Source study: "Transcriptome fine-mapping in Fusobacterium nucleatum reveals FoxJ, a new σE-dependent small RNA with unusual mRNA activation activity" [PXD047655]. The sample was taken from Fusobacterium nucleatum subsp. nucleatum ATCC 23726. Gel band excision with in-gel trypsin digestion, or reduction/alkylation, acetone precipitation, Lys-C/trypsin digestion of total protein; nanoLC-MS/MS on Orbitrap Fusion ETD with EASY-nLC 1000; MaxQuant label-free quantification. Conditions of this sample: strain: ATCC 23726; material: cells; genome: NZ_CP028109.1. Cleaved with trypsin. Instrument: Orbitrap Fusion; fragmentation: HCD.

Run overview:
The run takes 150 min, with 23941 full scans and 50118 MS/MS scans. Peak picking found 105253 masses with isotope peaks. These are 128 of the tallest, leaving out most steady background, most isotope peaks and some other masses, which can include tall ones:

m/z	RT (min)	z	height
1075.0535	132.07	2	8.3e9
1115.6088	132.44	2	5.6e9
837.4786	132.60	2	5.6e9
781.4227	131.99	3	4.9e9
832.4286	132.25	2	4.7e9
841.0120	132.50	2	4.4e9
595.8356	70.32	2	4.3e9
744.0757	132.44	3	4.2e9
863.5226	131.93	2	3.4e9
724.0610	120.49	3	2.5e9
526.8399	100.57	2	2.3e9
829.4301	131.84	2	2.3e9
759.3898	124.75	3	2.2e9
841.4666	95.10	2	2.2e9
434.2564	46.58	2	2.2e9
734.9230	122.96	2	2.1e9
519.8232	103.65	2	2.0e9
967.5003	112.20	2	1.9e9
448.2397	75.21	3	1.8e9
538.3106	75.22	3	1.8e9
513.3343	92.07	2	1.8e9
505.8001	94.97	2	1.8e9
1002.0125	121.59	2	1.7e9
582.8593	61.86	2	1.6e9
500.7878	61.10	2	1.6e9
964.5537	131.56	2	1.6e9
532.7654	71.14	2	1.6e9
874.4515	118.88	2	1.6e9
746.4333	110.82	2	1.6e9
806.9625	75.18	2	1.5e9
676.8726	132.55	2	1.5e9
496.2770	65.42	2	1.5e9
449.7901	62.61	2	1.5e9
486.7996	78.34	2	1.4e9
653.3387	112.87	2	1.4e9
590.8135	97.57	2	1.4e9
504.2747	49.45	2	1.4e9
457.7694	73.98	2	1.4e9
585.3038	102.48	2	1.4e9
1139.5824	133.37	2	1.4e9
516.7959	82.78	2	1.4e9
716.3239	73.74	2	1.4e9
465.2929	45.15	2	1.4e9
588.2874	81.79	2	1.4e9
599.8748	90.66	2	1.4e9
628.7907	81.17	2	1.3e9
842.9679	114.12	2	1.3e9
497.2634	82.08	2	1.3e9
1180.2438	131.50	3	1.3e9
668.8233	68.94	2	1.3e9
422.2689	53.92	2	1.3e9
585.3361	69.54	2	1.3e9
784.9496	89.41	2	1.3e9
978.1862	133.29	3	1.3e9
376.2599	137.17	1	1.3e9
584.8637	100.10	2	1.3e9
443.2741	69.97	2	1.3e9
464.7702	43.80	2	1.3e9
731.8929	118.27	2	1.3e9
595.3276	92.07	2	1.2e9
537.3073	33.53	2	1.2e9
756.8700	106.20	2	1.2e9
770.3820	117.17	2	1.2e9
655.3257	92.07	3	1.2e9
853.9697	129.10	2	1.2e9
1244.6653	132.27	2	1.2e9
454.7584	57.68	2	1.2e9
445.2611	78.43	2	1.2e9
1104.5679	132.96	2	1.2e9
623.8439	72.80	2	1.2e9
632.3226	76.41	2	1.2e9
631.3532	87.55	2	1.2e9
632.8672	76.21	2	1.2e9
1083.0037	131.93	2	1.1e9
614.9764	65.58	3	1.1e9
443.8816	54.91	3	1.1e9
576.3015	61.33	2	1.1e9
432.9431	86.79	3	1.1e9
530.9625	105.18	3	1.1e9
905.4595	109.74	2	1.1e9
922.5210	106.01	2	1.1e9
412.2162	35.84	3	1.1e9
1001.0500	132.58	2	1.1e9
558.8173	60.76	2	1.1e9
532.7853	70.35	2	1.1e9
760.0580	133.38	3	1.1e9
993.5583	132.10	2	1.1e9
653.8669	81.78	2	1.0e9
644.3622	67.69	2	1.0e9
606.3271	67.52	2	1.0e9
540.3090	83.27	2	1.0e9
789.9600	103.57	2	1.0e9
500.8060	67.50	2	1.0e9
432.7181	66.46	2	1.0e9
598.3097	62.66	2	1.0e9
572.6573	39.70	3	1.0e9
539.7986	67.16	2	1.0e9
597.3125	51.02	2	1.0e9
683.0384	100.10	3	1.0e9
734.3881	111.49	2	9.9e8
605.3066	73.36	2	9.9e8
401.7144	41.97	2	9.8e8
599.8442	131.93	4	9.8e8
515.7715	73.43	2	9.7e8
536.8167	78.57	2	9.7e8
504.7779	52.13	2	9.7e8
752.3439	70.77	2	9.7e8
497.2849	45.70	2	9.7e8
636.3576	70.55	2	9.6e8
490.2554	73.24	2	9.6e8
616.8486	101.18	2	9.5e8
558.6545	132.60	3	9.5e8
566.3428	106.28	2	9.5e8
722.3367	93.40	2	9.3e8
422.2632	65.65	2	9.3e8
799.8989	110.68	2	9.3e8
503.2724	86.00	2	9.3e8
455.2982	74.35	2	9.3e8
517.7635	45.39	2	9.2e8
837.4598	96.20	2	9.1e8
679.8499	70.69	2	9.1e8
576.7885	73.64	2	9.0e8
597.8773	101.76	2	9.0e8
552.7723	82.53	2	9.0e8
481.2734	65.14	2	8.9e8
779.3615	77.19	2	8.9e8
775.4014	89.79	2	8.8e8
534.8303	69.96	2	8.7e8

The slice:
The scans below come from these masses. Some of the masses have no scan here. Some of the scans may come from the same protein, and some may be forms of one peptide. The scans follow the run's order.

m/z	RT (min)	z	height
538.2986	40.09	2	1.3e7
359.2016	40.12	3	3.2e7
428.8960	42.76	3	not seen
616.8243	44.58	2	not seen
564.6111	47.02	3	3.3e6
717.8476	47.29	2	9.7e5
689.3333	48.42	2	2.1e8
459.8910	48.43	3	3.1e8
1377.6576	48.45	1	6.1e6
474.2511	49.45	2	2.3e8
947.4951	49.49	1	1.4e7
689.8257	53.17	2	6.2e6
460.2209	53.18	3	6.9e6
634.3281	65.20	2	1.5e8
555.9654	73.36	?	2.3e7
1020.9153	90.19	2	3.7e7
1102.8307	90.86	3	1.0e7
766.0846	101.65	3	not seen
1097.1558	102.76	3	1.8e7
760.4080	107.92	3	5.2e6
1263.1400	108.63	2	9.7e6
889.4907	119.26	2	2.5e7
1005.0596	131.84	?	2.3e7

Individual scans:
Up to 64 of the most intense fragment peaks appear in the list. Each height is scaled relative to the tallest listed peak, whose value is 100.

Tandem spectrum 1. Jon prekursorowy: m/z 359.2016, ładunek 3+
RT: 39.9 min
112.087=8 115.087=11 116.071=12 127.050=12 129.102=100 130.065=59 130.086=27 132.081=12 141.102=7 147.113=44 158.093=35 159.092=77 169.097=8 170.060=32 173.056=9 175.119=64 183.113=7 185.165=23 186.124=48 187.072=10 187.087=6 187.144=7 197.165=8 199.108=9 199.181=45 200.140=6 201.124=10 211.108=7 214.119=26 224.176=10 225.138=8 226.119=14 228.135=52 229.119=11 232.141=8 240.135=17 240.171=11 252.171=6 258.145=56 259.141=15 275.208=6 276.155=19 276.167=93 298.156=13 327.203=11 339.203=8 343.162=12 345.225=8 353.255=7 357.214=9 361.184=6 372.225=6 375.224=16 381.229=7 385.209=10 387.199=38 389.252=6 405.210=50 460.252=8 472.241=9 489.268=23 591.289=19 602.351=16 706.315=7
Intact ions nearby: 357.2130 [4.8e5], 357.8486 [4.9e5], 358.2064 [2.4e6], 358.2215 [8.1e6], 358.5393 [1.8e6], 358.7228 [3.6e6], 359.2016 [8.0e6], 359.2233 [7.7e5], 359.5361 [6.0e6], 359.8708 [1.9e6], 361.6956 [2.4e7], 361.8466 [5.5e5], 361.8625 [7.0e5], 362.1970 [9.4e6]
Peaks accounted for:
mz,ion
175.119,y(1)+
276.167,y(2)+
405.210,y(3)+
591.289,y(4)+
706.315,y(5)+
129.102,b(2)++
158.093,y(1)-NH3+
259.141,y(2)-NH3+
387.199,y(3)-H2O+
240.171,b(2)-NH3+
353.255,b(3)-NH3+
357.214,internal-KID
112.087,R-NH3 immonium
159.092,W immonium
Best hit: KKIDWETR
Conf.: 99%
Alternatives: none close
Protein: N-acetyl sugar amidotransferase (HMPREF0397_1941, D5RFF6)

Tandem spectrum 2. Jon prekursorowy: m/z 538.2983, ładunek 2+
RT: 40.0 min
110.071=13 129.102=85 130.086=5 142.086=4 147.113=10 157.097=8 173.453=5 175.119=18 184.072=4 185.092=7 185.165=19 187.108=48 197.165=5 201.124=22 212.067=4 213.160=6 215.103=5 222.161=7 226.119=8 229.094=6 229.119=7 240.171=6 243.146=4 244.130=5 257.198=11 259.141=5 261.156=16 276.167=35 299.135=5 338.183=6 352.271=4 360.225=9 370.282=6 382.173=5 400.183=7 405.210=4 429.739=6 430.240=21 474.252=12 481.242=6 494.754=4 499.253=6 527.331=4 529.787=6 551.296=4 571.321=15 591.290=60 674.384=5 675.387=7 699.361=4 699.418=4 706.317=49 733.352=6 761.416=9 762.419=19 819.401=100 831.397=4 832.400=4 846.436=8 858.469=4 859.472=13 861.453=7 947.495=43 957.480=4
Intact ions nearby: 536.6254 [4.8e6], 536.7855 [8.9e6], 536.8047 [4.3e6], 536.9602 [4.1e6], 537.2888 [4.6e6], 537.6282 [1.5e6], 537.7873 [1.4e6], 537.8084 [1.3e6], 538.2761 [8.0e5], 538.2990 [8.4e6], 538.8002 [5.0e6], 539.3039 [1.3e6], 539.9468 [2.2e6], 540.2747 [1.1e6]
The same neutral mass as scan 1, in a different charge state and at about the same time. The peaks in common include scan 1's y(1)+, y(2)+, y(3)+, y(4)+ and y(5)+.
Peaks accounted for:
mz,ion
175.119,y(1)+
276.167,y(2)+
405.210,y(3)+
591.290,y(4)+
706.317,y(5)+
819.401,y(6)+
947.495,y(7)+
474.252,y(7)++
257.198,b(2)+
370.282,b(3)+
259.141,y(2)-NH3+
240.171,b(2)-NH3+
352.271,b(3)-H2O+
529.787,p-NH3++
201.124,internal-ID-CO
229.119,internal-ID
Best hit: KKIDWETR
Conf.: 99%
Alternatives: none close
Protein: N-acetyl sugar amidotransferase (HMPREF0397_1941, D5RFF6)

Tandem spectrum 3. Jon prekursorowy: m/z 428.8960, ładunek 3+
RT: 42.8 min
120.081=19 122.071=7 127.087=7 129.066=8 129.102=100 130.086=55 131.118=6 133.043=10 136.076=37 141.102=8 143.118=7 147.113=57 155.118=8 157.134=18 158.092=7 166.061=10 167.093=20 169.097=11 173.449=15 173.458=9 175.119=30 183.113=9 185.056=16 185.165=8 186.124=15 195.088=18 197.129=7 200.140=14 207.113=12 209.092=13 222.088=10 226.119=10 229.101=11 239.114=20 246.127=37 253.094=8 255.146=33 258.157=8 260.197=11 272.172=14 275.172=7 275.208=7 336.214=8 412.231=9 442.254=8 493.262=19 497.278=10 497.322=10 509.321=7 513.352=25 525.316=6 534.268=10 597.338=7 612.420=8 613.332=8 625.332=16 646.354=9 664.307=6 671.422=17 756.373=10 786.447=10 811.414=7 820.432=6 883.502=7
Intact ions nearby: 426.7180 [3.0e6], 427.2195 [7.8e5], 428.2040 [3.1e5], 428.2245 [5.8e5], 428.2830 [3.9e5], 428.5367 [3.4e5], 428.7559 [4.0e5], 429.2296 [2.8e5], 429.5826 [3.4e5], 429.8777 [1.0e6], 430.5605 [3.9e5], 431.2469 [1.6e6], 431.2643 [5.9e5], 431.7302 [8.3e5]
Peaks accounted for:
mz,ion
147.113,y(1)+
260.197,y(2)+
671.422,y(6)+
336.214,y(6)++
786.447,y(7)+
883.502,y(8)+
442.254,y(8)++
129.102,y(1)-H2O+
130.086,y(1)-NH3+
497.278,y(9)-H2O++
133.043,a(1)+
246.127,a(2)+
412.231,internal-TRPG
Best hit: C[Carbamidomethyl]LQPDTRPGIK
Conf.: 99%
Alternatives: none close
Protein: N-acetyl sugar amidotransferase (HMPREF0397_1941, D5RFF6)

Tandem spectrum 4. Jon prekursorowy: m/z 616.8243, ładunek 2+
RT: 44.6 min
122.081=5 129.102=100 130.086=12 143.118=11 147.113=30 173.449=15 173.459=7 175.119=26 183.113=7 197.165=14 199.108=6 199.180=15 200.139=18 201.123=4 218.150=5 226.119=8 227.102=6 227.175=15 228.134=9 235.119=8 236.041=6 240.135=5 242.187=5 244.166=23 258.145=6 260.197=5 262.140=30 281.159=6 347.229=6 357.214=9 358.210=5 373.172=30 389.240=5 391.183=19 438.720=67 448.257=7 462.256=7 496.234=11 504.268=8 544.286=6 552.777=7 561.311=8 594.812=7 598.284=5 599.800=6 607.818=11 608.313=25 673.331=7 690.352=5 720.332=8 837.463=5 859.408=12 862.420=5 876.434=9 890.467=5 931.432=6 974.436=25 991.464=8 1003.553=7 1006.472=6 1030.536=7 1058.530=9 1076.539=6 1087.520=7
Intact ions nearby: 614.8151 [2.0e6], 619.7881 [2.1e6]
Peaks accounted for:
mz,ion
175.119,y(1)+
561.311,y(4)+
281.159,y(4)++
690.352,y(5)+
876.434,y(6)+
438.720,y(6)++
991.464,y(7)+
496.234,y(7)++
552.777,y(8)++
242.187,b(2)+
357.214,b(3)+
1058.530,b(8)+
544.286,y(4)-NH3+
673.331,y(5)-NH3+
859.408,y(6)-NH3+
974.436,y(7)-NH3+
1087.520,y(8)-NH3+
1030.536,a(8)+
607.818,p-H2O++
608.313,p-NH3++
Best hit: KIDWETRER
Conf.: 99%
Alternatives: none close
Protein: N-acetyl sugar amidotransferase (HMPREF0397_1941, D5RFF6)

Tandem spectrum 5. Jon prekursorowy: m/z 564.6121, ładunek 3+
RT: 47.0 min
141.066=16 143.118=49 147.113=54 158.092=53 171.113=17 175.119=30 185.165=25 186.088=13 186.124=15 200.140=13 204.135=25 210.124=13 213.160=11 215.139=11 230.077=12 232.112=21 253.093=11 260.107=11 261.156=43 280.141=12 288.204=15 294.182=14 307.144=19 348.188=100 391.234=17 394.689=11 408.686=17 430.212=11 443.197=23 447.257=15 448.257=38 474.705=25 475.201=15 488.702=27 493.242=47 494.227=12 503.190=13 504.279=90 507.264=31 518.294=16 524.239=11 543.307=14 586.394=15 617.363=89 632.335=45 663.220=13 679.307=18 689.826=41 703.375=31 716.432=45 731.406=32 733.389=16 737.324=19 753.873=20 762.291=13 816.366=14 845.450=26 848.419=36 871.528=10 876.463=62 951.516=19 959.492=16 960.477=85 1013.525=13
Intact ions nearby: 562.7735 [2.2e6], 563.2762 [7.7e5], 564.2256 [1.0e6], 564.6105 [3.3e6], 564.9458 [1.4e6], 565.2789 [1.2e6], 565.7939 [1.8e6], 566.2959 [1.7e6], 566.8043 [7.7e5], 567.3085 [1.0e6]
Peaks accounted for:
mz,ion
147.113,y(1)+
204.135,y(2)+
261.156,y(3)+
348.188,y(4)+
447.257,y(5)+
504.279,y(6)+
617.363,y(7)+
716.432,y(8)+
876.463,y(9)+
1013.525,y(10)+
507.264,y(10)++
689.826,y(13)++
753.873,y(14)++
186.088,b(2)+
679.307,b(6)+
816.366,b(7)+
408.686,b(7)++
488.702,b(8)++
186.124,y(2)-H2O+
158.092,a(2)+
143.118,internal-IG-CO
171.113,internal-IG
185.165,internal-VI-CO
200.140,internal-AK
213.160,internal-VI
232.112,internal-C[Carbamidomethyl]V-CO
260.107,internal-C[Carbamidomethyl]V
430.212,internal-C[Carbamidomethyl]VIG
494.227,internal-KN[Deamidated]SY
503.190,internal-N[Deamidated]SYH
Best hit: NAKN[Deamidated]SYHC[Carbamidomethyl]VIGVSGGK
Conf.: 95%
Alternatives: none close
Protein: N-acetyl sugar amidotransferase (HMPREF0397_1941, D5RFF6)

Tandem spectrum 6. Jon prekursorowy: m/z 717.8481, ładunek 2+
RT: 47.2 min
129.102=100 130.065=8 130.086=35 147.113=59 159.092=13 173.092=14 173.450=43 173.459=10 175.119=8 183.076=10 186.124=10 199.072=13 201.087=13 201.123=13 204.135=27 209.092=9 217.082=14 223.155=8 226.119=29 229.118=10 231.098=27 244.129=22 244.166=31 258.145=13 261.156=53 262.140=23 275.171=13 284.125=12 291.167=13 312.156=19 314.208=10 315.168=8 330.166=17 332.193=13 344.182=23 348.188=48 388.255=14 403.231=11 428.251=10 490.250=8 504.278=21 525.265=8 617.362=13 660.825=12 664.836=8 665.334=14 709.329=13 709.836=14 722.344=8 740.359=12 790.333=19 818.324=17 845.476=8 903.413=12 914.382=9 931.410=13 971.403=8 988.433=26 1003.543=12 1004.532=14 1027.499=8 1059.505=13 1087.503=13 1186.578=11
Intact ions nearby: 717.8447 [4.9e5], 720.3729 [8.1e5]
Against scan 5, this peptide measures about 257.13 Da lighter. Recurring here: scan 5's y(1)+, y(2)+, y(3)+, y(4)+, y(6)+ and y(7)+.
Peaks accounted for:
mz,ion
147.113,y(1)+
204.135,y(2)+
261.156,y(3)+
348.188,y(4)+
504.278,y(6)+
617.362,y(7)+
660.825,y(12)++
818.324,b(6)+
931.410,b(7)+
988.433,b(8)+
1087.503,b(9)+
129.102,y(1)-H2O+
130.086,y(1)-NH3+
186.124,y(2)-H2O+
244.129,y(3)-NH3+
914.382,b(7)-NH3+
971.403,b(8)-NH3+
790.333,a(6)+
903.413,a(7)+
1059.505,a(9)+
709.329,p-NH3++
709.836,p-NH3++ iso1
Best hit: NSYH[Carbamidomethyl]C[Carbamidomethyl]VIGVSGGK
Conf.: 70%
Alternatives: none close
Protein: N-acetyl sugar amidotransferase (HMPREF0397_1941, D5RFF6), if the peptide is right

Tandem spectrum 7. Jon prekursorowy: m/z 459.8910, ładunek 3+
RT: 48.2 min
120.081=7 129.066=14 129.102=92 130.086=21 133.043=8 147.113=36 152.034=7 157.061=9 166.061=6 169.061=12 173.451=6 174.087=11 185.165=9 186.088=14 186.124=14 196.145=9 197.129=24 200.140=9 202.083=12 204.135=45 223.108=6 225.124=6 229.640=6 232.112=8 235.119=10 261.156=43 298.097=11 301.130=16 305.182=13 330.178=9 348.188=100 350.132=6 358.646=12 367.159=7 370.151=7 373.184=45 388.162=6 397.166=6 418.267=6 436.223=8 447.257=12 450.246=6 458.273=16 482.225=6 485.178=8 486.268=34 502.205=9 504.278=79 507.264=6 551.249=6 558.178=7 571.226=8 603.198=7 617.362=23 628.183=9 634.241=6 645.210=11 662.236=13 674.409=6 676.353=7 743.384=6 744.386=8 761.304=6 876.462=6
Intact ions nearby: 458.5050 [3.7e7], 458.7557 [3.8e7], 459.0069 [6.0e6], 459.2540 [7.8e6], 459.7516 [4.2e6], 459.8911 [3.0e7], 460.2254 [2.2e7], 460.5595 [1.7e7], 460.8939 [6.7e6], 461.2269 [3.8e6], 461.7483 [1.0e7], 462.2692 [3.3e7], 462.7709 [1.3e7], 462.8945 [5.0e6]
Compared with scan 5, the neutral mass is about 314.16 Da lighter. Shared peaks include scan 5's y(2)+, y(3)+, y(4)+, y(5)+, y(6)+, y(7)+, y(9)+ and y(10)++. Moved by the same mass: scan 5's b(7)+ to 502.205 (b(4)+ here).
Peaks accounted for:
mz,ion
147.113,y(1)+
204.135,y(2)+
261.156,y(3)+
348.188,y(4)+
447.257,y(5)+
504.278,y(6)+
617.362,y(7)+
876.462,y(9)+
507.264,y(10)++
202.083,b(2)+
502.205,b(4)+
662.236,b(5)+
761.304,b(6)+
129.102,y(1)-H2O+
130.086,y(1)-NH3+
186.124,y(2)-H2O+
330.178,y(4)-H2O+
486.268,y(6)-H2O+
485.178,b(4)-NH3+
645.210,b(5)-NH3+
174.087,a(2)+
634.241,a(5)+
298.097,internal-HC[Carbamidomethyl]
301.130,internal-YH
370.151,internal-SYH-H2O
388.162,internal-SYH
397.166,internal-HC[Carbamidomethyl]V
133.043,C(cam) immonium
Best hit: NSYHC[Carbamidomethyl]VIGVSGGK
Conf.: 99%
Alternatives: none close
Protein: N-acetyl sugar amidotransferase (HMPREF0397_1941, D5RFF6)

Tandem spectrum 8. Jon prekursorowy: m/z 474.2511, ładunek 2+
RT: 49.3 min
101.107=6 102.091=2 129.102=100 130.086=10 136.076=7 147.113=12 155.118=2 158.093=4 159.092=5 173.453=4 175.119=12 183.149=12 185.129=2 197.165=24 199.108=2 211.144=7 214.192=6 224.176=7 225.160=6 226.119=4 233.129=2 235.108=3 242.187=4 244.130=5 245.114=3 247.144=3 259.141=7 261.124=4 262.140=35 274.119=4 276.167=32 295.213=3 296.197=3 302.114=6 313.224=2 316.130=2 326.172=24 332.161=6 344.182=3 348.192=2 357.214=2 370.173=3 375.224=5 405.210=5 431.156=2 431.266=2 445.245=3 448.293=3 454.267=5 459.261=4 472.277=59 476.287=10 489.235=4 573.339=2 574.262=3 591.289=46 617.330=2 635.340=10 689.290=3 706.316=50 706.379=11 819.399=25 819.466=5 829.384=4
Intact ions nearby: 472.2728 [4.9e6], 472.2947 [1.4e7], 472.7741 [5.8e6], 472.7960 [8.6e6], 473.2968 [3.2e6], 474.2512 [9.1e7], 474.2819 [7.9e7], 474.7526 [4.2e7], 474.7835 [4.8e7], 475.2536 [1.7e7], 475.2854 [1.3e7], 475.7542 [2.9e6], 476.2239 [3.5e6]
Relative to scan 2, this peptide measures about 128.09 Da lighter. Shared peaks include that scan's y(1)+, y(2)+, y(3)+, y(4)+, y(5)+ and y(6)+. Shifted by that mass: that scan's b(3)+ to 242.187 (b(2)+ here).
Peaks accounted for:
mz,ion
175.119,y(1)+
276.167,y(2)+
405.210,y(3)+
591.289,y(4)+
706.316,y(5)+
819.399,y(6)+
242.187,b(2)+
357.214,b(3)+
158.093,y(1)-NH3+
259.141,y(2)-NH3+
574.262,y(4)-NH3+
689.290,y(5)-NH3+
224.176,b(2)-H2O+
225.160,b(2)-NH3+
101.107,a(1)+
214.192,a(2)+
431.156,internal-DWE
159.092,W immonium
Best hit: KIDWETR
Conf.: 99%
Alternatives: none close
Protein: N-acetyl sugar amidotransferase (HMPREF0397_1941, D5RFF6)
Apparently also in the isolation window: KLAYPIDK (2+, m/z 474.28): y(1)+ 147.113, y(2)+ 262.140, b(3)+ 313.224, y(3)+ 375.224, y(4)+ 472.277, b(4)+ 476.287, b(5)+ 573.339, y(5)+ 635.340, y(6)+ 706.379, y(7)+ 819.466

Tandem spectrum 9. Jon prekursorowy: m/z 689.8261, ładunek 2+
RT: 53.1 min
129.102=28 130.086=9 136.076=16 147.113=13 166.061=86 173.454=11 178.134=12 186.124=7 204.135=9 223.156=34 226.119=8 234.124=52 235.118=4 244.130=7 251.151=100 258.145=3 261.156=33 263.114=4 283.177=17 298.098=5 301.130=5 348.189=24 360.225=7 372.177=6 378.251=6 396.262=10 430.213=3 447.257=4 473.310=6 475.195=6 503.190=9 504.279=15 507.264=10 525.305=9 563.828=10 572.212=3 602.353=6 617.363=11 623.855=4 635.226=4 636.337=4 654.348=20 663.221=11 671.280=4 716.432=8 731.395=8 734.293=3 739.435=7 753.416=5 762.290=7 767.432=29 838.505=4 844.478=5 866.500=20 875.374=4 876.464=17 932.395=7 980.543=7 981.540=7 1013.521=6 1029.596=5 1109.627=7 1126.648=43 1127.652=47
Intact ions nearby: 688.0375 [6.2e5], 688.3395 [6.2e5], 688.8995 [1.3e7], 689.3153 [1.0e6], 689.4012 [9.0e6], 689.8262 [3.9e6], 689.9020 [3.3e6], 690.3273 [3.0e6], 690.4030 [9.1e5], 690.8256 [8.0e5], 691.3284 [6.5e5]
Against scan 7, this peptide measures about 0.99 Da heavier. Shared peaks include scan 7's y(2)+, y(3)+, y(4)+, y(5)+, y(6)+, y(7)+, y(9)+ and y(10)++. Moved by the same mass: that scan's b(4)+ to 503.190, b(5)+ to 663.221, b(6)+ to 762.290.
Peaks accounted for:
mz,ion
147.113,y(1)+
204.135,y(2)+
261.156,y(3)+
348.189,y(4)+
447.257,y(5)+
504.279,y(6)+
617.363,y(7)+
716.432,y(8)+
876.464,y(9)+
1013.521,y(10)+
507.264,y(10)++
503.190,b(4)+
663.221,b(5)+
762.290,b(6)+
875.374,b(7)+
932.395,b(8)+
129.102,y(1)-H2O+
130.086,y(1)-NH3+
186.124,y(2)-H2O+
244.130,y(3)-NH3+
475.195,a(4)+
635.226,a(5)+
734.293,a(6)+
430.213,internal-C[Carbamidomethyl]VIG
136.076,Y immonium
Best hit: N[Deamidated]SYHC[Carbamidomethyl]VIGVSGGK
Conf.: 98%
Alternatives: none close
Protein: N-acetyl sugar amidotransferase (HMPREF0397_1941, D5RFF6)

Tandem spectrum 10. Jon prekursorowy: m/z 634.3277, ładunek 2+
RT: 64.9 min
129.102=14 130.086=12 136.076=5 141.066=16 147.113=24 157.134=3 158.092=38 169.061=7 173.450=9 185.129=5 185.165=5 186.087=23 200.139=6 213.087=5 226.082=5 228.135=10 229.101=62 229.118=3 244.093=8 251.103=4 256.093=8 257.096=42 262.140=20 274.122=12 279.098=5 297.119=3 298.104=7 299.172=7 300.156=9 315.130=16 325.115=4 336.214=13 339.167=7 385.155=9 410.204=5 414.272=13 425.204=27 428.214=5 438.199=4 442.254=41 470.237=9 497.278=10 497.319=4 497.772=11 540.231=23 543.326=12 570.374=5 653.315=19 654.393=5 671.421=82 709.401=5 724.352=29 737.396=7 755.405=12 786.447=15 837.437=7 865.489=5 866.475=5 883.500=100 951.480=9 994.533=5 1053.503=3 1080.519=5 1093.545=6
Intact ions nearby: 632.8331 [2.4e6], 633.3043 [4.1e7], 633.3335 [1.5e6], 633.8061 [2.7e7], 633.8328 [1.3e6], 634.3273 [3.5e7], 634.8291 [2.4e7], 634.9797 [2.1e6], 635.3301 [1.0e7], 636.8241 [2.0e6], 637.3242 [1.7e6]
Relative to scan 3, this peptide measures about 17.03 Da lighter. Shared peaks include scan 3's y(1)+, y(6)+, y(6)++, y(7)+, y(8)+ and y(8)++.
Peaks accounted for:
mz,ion
147.113,y(1)+
414.272,y(4)+
570.374,y(5)+
671.421,y(6)+
336.214,y(6)++
786.447,y(7)+
883.500,y(8)+
442.254,y(8)++
994.533,y(9)+
497.772,y(9)++
274.122,b(2)+
385.155,b(3)+
129.102,y(1)-H2O+
130.086,y(1)-NH3+
654.393,y(6)-NH3+
865.489,y(8)-H2O+
866.475,y(8)-NH3+
470.237,internal-PDTR
Best hit: C[Carbamidomethyl]LQ[Ammonia-loss]PDTRPGIK
Conf.: 75%
Alternatives: none close
Protein: N-acetyl sugar amidotransferase (HMPREF0397_1941, D5RFF6), if the peptide is right

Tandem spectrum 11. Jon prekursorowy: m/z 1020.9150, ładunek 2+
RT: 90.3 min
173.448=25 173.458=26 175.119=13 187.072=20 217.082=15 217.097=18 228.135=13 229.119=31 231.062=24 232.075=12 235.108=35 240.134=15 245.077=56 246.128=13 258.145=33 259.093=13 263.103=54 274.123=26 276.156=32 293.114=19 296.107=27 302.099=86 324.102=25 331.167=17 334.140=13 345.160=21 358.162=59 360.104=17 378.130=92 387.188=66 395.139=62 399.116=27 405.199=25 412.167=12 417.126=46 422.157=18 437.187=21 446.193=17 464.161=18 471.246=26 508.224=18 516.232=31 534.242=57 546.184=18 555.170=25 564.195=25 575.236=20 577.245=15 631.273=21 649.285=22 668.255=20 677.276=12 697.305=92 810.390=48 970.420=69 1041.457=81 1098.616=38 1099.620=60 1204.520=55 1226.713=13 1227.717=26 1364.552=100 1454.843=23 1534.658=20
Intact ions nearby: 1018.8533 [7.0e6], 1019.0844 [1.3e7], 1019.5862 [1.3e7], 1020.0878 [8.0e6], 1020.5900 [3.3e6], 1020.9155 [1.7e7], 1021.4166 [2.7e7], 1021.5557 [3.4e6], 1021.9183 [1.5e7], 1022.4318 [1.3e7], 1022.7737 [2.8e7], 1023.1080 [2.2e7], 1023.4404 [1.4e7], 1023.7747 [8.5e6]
Peaks accounted for:
mz,ion
276.156,y(2)+
405.199,y(3)+
534.242,y(4)+
697.305,y(5)+
810.390,y(6)+
970.420,y(7)+
1041.457,y(8)+
1204.520,y(9)+
1364.552,y(10)+
1534.658,y(12)+
263.103,b(2)+
378.130,b(3)+
564.195,b(5)+
677.276,b(6)+
258.145,y(2)-H2O+
387.188,y(3)-H2O+
516.232,y(4)-H2O+
546.184,b(5)-H2O+
235.108,a(2)+
649.285,a(6)+
187.072,internal-EG
217.082,internal-DE-CO
231.062,internal-DD
232.075,internal-AC[Carbamidomethyl]
245.077,internal-DE
246.128,internal-IC[Carbamidomethyl]-CO
259.093,internal-EE
274.123,internal-IC[Carbamidomethyl]
293.114,internal-YE
296.107,internal-C[Carbamidomethyl]Y-CO
302.099,internal-DEG
324.102,internal-C[Carbamidomethyl]Y
345.160,internal-AC[Carbamidomethyl]L
360.104,internal-DDE
395.139,internal-C[Carbamidomethyl]YA
417.126,internal-DDEG
422.157,internal-YEE
437.187,internal-IC[Carbamidomethyl]Y
508.224,internal-IC[Carbamidomethyl]YA
555.170,internal-C[Carbamidomethyl]YAC[Carbamidomethyl]
Best hit: FDDEGIC[Carbamidomethyl]YAC[Carbamidomethyl]LYEEEK
Conf.: 99%
Alternatives: none close
Protein: N-acetyl sugar amidotransferase (HMPREF0397_1941, D5RFF6)

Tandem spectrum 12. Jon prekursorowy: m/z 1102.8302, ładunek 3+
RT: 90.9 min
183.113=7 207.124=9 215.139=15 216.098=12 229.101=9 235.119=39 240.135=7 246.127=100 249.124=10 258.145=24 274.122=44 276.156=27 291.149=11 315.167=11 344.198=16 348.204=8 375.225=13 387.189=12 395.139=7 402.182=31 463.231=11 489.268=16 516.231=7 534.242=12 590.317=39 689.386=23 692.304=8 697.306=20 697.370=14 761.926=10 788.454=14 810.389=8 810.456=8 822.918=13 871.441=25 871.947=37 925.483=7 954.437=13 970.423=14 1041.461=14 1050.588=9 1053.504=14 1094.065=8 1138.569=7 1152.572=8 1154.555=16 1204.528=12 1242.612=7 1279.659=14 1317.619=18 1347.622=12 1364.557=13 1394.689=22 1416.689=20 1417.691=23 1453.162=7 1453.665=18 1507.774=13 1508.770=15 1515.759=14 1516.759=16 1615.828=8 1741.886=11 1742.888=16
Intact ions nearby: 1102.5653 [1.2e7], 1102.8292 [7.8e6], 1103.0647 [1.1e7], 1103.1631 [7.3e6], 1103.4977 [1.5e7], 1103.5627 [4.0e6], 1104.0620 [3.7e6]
Compared with scan 11, the neutral mass is about 1265.65 Da heavier. Recurring here: scan 11's y(2)+, y(4)+, y(5)+, y(6)+, y(7)+, y(8)+, y(9)+ and y(10)+.
Peaks accounted for:
mz,ion
276.156,y(2)+
534.242,y(4)+
697.306,y(5)+
810.389,y(6)+
970.423,y(7)+
1041.461,y(8)+
1204.528,y(9)+
1364.557,y(10)+
1453.162,y(24)++
274.122,b(2)+
402.182,b(3)+
1138.569,b(10)+
258.145,y(2)-H2O+
387.189,y(3)-H2O+
516.231,y(4)-H2O+
246.127,a(2)+
395.139,internal-C[Carbamidomethyl]YA
1453.665,y(24)++ iso1
Best hit: C[Carbamidomethyl]LQPDTRPGIKFDDEGIC[Carbamidomethyl]YAC[Carbamidomethyl]LYEEEK
Conf.: 90%
Alternatives: none close
Protein: N-acetyl sugar amidotransferase (HMPREF0397_1941, D5RFF6)
Apparently also in the isolation window: LTFTPHIDGGDYVVVTNVEK (2+, m/z 1102.57): b(2)+ 215.139, y(3)+ 375.225, y(4)+ 489.268, y(5)+ 590.317, y(6)+ 689.386, b(6)+ 697.370, y(7)+ 788.454, b(7)+ 810.456, b(8)+ 925.483, y(9)+ 1050.588, b(11)+ 1154.555, y(12)+ 1279.659, b(12)+ 1317.619, y(13)+ 1394.689, b(13)+ 1416.689, y(14)+ 1507.774, b(14)+ 1515.759, y(16)+ 1741.886

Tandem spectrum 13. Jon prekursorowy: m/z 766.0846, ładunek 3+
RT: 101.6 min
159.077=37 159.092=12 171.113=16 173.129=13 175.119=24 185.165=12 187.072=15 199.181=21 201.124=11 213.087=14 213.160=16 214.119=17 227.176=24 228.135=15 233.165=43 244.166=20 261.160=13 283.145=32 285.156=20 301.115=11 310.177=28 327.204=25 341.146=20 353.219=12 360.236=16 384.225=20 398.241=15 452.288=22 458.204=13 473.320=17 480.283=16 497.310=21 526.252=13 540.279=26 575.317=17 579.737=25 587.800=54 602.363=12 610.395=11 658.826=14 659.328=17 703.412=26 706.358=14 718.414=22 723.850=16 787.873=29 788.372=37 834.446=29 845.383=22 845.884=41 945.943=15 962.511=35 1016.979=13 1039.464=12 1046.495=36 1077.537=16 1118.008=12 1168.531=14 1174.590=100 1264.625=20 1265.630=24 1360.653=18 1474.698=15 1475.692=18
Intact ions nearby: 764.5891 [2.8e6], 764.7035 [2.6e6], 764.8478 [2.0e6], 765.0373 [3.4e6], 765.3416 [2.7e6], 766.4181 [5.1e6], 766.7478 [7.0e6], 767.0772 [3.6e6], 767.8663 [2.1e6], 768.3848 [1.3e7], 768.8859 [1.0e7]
Peaks accounted for:
mz,ion
360.236,y(3)+
473.320,y(4)+
602.363,y(5)+
703.412,y(6)+
834.446,y(7)+
962.511,y(8)+
1077.537,y(9)+
1174.590,y(10)+
587.800,y(10)++
1360.653,y(12)+
1474.698,y(13)+
171.113,b(2)+
398.241,b(4)+
497.310,b(5)+
610.395,b(6)+
480.283,b(5)-NH3+
285.156,internal-GLN
301.115,internal-NGE
327.204,internal-LNV
341.146,internal-PDQ
384.225,internal-GLNV
1475.692,y(13)+ iso1
Best hit: LGLNVLLVNGEPDQMTEIGRK
Conf.: 99%
Alternatives: none close
Protein: N-acetyl sugar amidotransferase (HMPREF0397_1941, D5RFF6)

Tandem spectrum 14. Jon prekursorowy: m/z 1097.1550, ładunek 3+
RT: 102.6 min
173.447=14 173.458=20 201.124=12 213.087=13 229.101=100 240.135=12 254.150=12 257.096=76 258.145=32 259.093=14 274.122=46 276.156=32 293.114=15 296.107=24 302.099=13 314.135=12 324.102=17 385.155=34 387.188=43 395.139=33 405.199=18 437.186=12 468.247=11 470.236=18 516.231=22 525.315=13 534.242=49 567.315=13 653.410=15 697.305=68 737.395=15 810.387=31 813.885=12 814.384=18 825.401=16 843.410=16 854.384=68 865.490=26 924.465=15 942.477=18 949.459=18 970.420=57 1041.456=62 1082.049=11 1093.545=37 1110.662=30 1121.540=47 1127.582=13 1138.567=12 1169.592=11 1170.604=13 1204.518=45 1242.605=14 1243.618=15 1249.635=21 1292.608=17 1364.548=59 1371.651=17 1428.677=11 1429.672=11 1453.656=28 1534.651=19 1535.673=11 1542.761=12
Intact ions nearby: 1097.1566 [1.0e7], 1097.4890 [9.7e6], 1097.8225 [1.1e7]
Compared with scan 12, the neutral mass is about 17.03 Da lighter. Recurring here: scan 12's y(2)+, y(4)+, y(5)+, y(6)+, y(7)+, y(8)+, y(9)+ and y(10)+. Shifted by that mass: that scan's b(2)+ to 257.096, b(3)+ to 385.155, b(10)+ to 1121.540.
Peaks accounted for:
mz,ion
276.156,y(2)+
405.199,y(3)+
534.242,y(4)+
697.305,y(5)+
810.387,y(6)+
970.420,y(7)+
1041.456,y(8)+
1204.518,y(9)+
1364.548,y(10)+
1534.651,y(12)+
257.096,b(2)+
385.155,b(3)+
854.384,b(7)+
1121.540,b(10)+
1249.635,b(11)+
813.885,b(14)++
258.145,y(2)-H2O+
387.188,y(3)-H2O+
516.231,y(4)-H2O+
229.101,a(2)+
1093.545,a(10)+
213.087,internal-PD
259.093,internal-EE
274.122,internal-IC[Carbamidomethyl]
293.114,internal-YE
296.107,internal-C[Carbamidomethyl]Y-CO
302.099,internal-DEG
314.135,internal-PDT
324.102,internal-C[Carbamidomethyl]Y
395.139,internal-C[Carbamidomethyl]YA
437.186,internal-IC[Carbamidomethyl]Y
470.236,internal-PDTR
814.384,b(14)++ iso1
Best hit: C[Pyro-carbamidomethyl]LQPDTRPGIKFDDEGIC[Carbamidomethyl]YAC[Carbamidomethyl]LYEEEK
Conf.: 75%
Alternatives: none close
Protein: N-acetyl sugar amidotransferase (HMPREF0397_1941, D5RFF6), if the peptide is right

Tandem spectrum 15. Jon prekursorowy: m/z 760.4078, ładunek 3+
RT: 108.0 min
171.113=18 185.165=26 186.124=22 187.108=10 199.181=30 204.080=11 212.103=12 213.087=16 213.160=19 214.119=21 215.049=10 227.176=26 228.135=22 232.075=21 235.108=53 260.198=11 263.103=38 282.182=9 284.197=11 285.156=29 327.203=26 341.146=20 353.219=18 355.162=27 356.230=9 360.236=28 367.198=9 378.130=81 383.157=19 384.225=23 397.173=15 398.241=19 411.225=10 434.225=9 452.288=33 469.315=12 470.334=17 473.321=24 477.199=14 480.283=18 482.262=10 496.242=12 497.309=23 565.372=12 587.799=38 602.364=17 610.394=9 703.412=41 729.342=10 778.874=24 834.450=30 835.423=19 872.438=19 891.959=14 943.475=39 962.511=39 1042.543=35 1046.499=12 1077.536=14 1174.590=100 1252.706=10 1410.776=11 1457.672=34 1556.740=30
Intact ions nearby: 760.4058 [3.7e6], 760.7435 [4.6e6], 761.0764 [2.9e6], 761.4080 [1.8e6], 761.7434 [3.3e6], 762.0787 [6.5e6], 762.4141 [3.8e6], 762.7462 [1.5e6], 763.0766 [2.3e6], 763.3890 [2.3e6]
Against scan 13, the neutral mass is about 17.03 Da lighter. Recurring here: that scan's y(4)+, y(5)+, y(6)+, y(7)+, y(8)+, y(9)+, y(10)+ and y(10)++. Moved by the same mass: that scan's y(13)+ to 1457.672.
Peaks accounted for:
mz,ion
360.236,y(3)+
473.321,y(4)+
602.364,y(5)+
703.412,y(6)+
834.450,y(7)+
962.511,y(8)+
1077.536,y(9)+
1174.590,y(10)+
587.799,y(10)++
1457.672,y(13)+
729.342,y(13)++
1556.740,y(14)+
778.874,y(14)++
835.423,y(15)++
891.959,y(16)++
171.113,b(2)+
284.197,b(3)+
398.241,b(4)+
497.309,b(5)+
610.394,b(6)+
480.283,b(5)-NH3+
469.315,a(5)+
285.156,internal-GLN
327.203,internal-LNV
341.146,internal-PDQ
367.198,internal-LVN[Ammonia-loss]G
383.157,internal-VN[Ammonia-loss]GE
384.225,internal-GLNV
Best hit: LGLNVLLVN[Ammonia-loss]GEPDQMTEIGRK
Conf.: 70%
Alternatives: none close
Protein: N-acetyl sugar amidotransferase (HMPREF0397_1941, D5RFF6), if the peptide is right

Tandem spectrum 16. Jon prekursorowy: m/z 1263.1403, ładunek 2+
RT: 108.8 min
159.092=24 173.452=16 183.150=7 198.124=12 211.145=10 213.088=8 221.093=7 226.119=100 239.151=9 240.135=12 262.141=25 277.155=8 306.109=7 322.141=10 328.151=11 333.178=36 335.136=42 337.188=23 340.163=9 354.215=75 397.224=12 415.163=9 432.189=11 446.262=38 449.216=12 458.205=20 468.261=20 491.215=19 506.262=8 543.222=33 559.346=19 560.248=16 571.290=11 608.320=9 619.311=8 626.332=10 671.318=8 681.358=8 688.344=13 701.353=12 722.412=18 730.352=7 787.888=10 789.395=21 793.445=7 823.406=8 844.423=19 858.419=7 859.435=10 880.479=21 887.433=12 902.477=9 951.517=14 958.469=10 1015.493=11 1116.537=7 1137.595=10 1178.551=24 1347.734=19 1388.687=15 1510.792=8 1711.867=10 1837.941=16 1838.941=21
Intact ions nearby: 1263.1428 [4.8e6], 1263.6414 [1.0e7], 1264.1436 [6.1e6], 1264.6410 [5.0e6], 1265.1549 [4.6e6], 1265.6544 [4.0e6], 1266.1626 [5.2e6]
Peaks accounted for:
mz,ion
262.141,y(2)+
333.178,y(3)+
446.262,y(4)+
559.346,y(5)+
722.412,y(6)+
793.445,y(7)+
880.479,y(8)+
951.517,y(9)+
1137.595,y(10)+
1347.734,y(12)+
1510.792,y(13)+
1837.941,y(16)+
221.093,b(2)+
335.136,b(3)+
432.189,b(4)+
560.248,b(5)+
688.344,b(6)+
1015.493,b(9)+
1178.551,b(10)+
1388.687,b(12)+
787.888,b(13)++
823.406,b(14)++
415.163,b(4)-NH3+
543.222,b(5)-NH3+
671.318,b(6)-NH3+
183.150,internal-PL-CO
198.124,internal-PQ-CO
211.145,internal-PL
226.119,internal-PQ
277.155,internal-YI
322.141,internal-SAY
328.151,internal-PTE
340.163,internal-NPQ
354.215,internal-PQK
397.224,internal-PLW
468.261,internal-NPQK
491.215,internal-PTEY
626.332,internal-PLWASA
681.358,internal-PQKPTE
701.353,internal-PTEYPL
159.092,W immonium
1838.941,y(16)+ iso1
Best hit: YGNPQKPTEYPLWASAYIIADK
Conf.: 99%
Alternatives: none close
Protein: N-acetyl sugar amidotransferase (HMPREF0397_1941, D5RFF6)

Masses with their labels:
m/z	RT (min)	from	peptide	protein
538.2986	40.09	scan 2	KKIDWETR	N-acetyl sugar amidotransferase (D5RFF6)
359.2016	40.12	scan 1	KKIDWETR	N-acetyl sugar amidotransferase (D5RFF6)
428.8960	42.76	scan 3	C[Carbamidomethyl]LQPDTRPGIK	N-acetyl sugar amidotransferase (D5RFF6)
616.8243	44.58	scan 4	KIDWETRER	N-acetyl sugar amidotransferase (D5RFF6)
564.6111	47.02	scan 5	NAKN[Deamidated]SYHC[Carbamidomethyl]VIGVSGGK	N-acetyl sugar amidotransferase (D5RFF6)
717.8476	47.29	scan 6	NSYH[Carbamidomethyl]C[Carbamidomethyl]VIGVSGGK (uncertain)	N-acetyl sugar amidotransferase (D5RFF6), if the peptide is right
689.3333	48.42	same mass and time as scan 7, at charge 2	NSYHC[Carbamidomethyl]VIGVSGGK	N-acetyl sugar amidotransferase (D5RFF6)
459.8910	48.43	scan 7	NSYHC[Carbamidomethyl]VIGVSGGK	N-acetyl sugar amidotransferase (D5RFF6)
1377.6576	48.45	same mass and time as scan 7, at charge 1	NSYHC[Carbamidomethyl]VIGVSGGK	N-acetyl sugar amidotransferase (D5RFF6)
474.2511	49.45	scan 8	KIDWETR	N-acetyl sugar amidotransferase (D5RFF6)
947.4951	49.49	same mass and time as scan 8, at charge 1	KIDWETR	N-acetyl sugar amidotransferase (D5RFF6)
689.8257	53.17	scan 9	N[Deamidated]SYHC[Carbamidomethyl]VIGVSGGK	N-acetyl sugar amidotransferase (D5RFF6)
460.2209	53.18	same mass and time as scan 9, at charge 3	N[Deamidated]SYHC[Carbamidomethyl]VIGVSGGK	N-acetyl sugar amidotransferase (D5RFF6)
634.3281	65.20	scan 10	C[Carbamidomethyl]LQ[Ammonia-loss]PDTRPGIK (uncertain)	N-acetyl sugar amidotransferase (D5RFF6), if the peptide is right
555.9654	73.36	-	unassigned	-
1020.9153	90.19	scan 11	FDDEGIC[Carbamidomethyl]YAC[Carbamidomethyl]LYEEEK	N-acetyl sugar amidotransferase (D5RFF6)
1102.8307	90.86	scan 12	C[Carbamidomethyl]LQPDTRPGIKFDDEGIC[Carbamidomethyl]YAC[Carbamidomethyl]LYEEEK	N-acetyl sugar amidotransferase (D5RFF6)
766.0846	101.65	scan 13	LGLNVLLVNGEPDQMTEIGRK	N-acetyl sugar amidotransferase (D5RFF6)
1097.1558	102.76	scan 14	C[Pyro-carbamidomethyl]LQPDTRPGIKFDDEGIC[Carbamidomethyl]YAC[Carbamidomethyl]LYEEEK (uncertain)	N-acetyl sugar amidotransferase (D5RFF6), if the peptide is right
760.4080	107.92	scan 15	LGLNVLLVN[Ammonia-loss]GEPDQMTEIGRK (uncertain)	N-acetyl sugar amidotransferase (D5RFF6), if the peptide is right
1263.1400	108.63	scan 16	YGNPQKPTEYPLWASAYIIADK	N-acetyl sugar amidotransferase (D5RFF6)
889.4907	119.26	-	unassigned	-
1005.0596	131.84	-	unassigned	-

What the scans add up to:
- Scans 1, 2, 3, 4, 5, 7, 8, 9, 11, 12, 13 and 16: 10 peptides of N-acetyl sugar amidotransferase (HMPREF0397_1941, D5RFF6). These scans cover residues 7-43, 55-70, 83-103 and 136-157 of its 374 residues. Scans 6, 10, 14 and 15 may belong here too.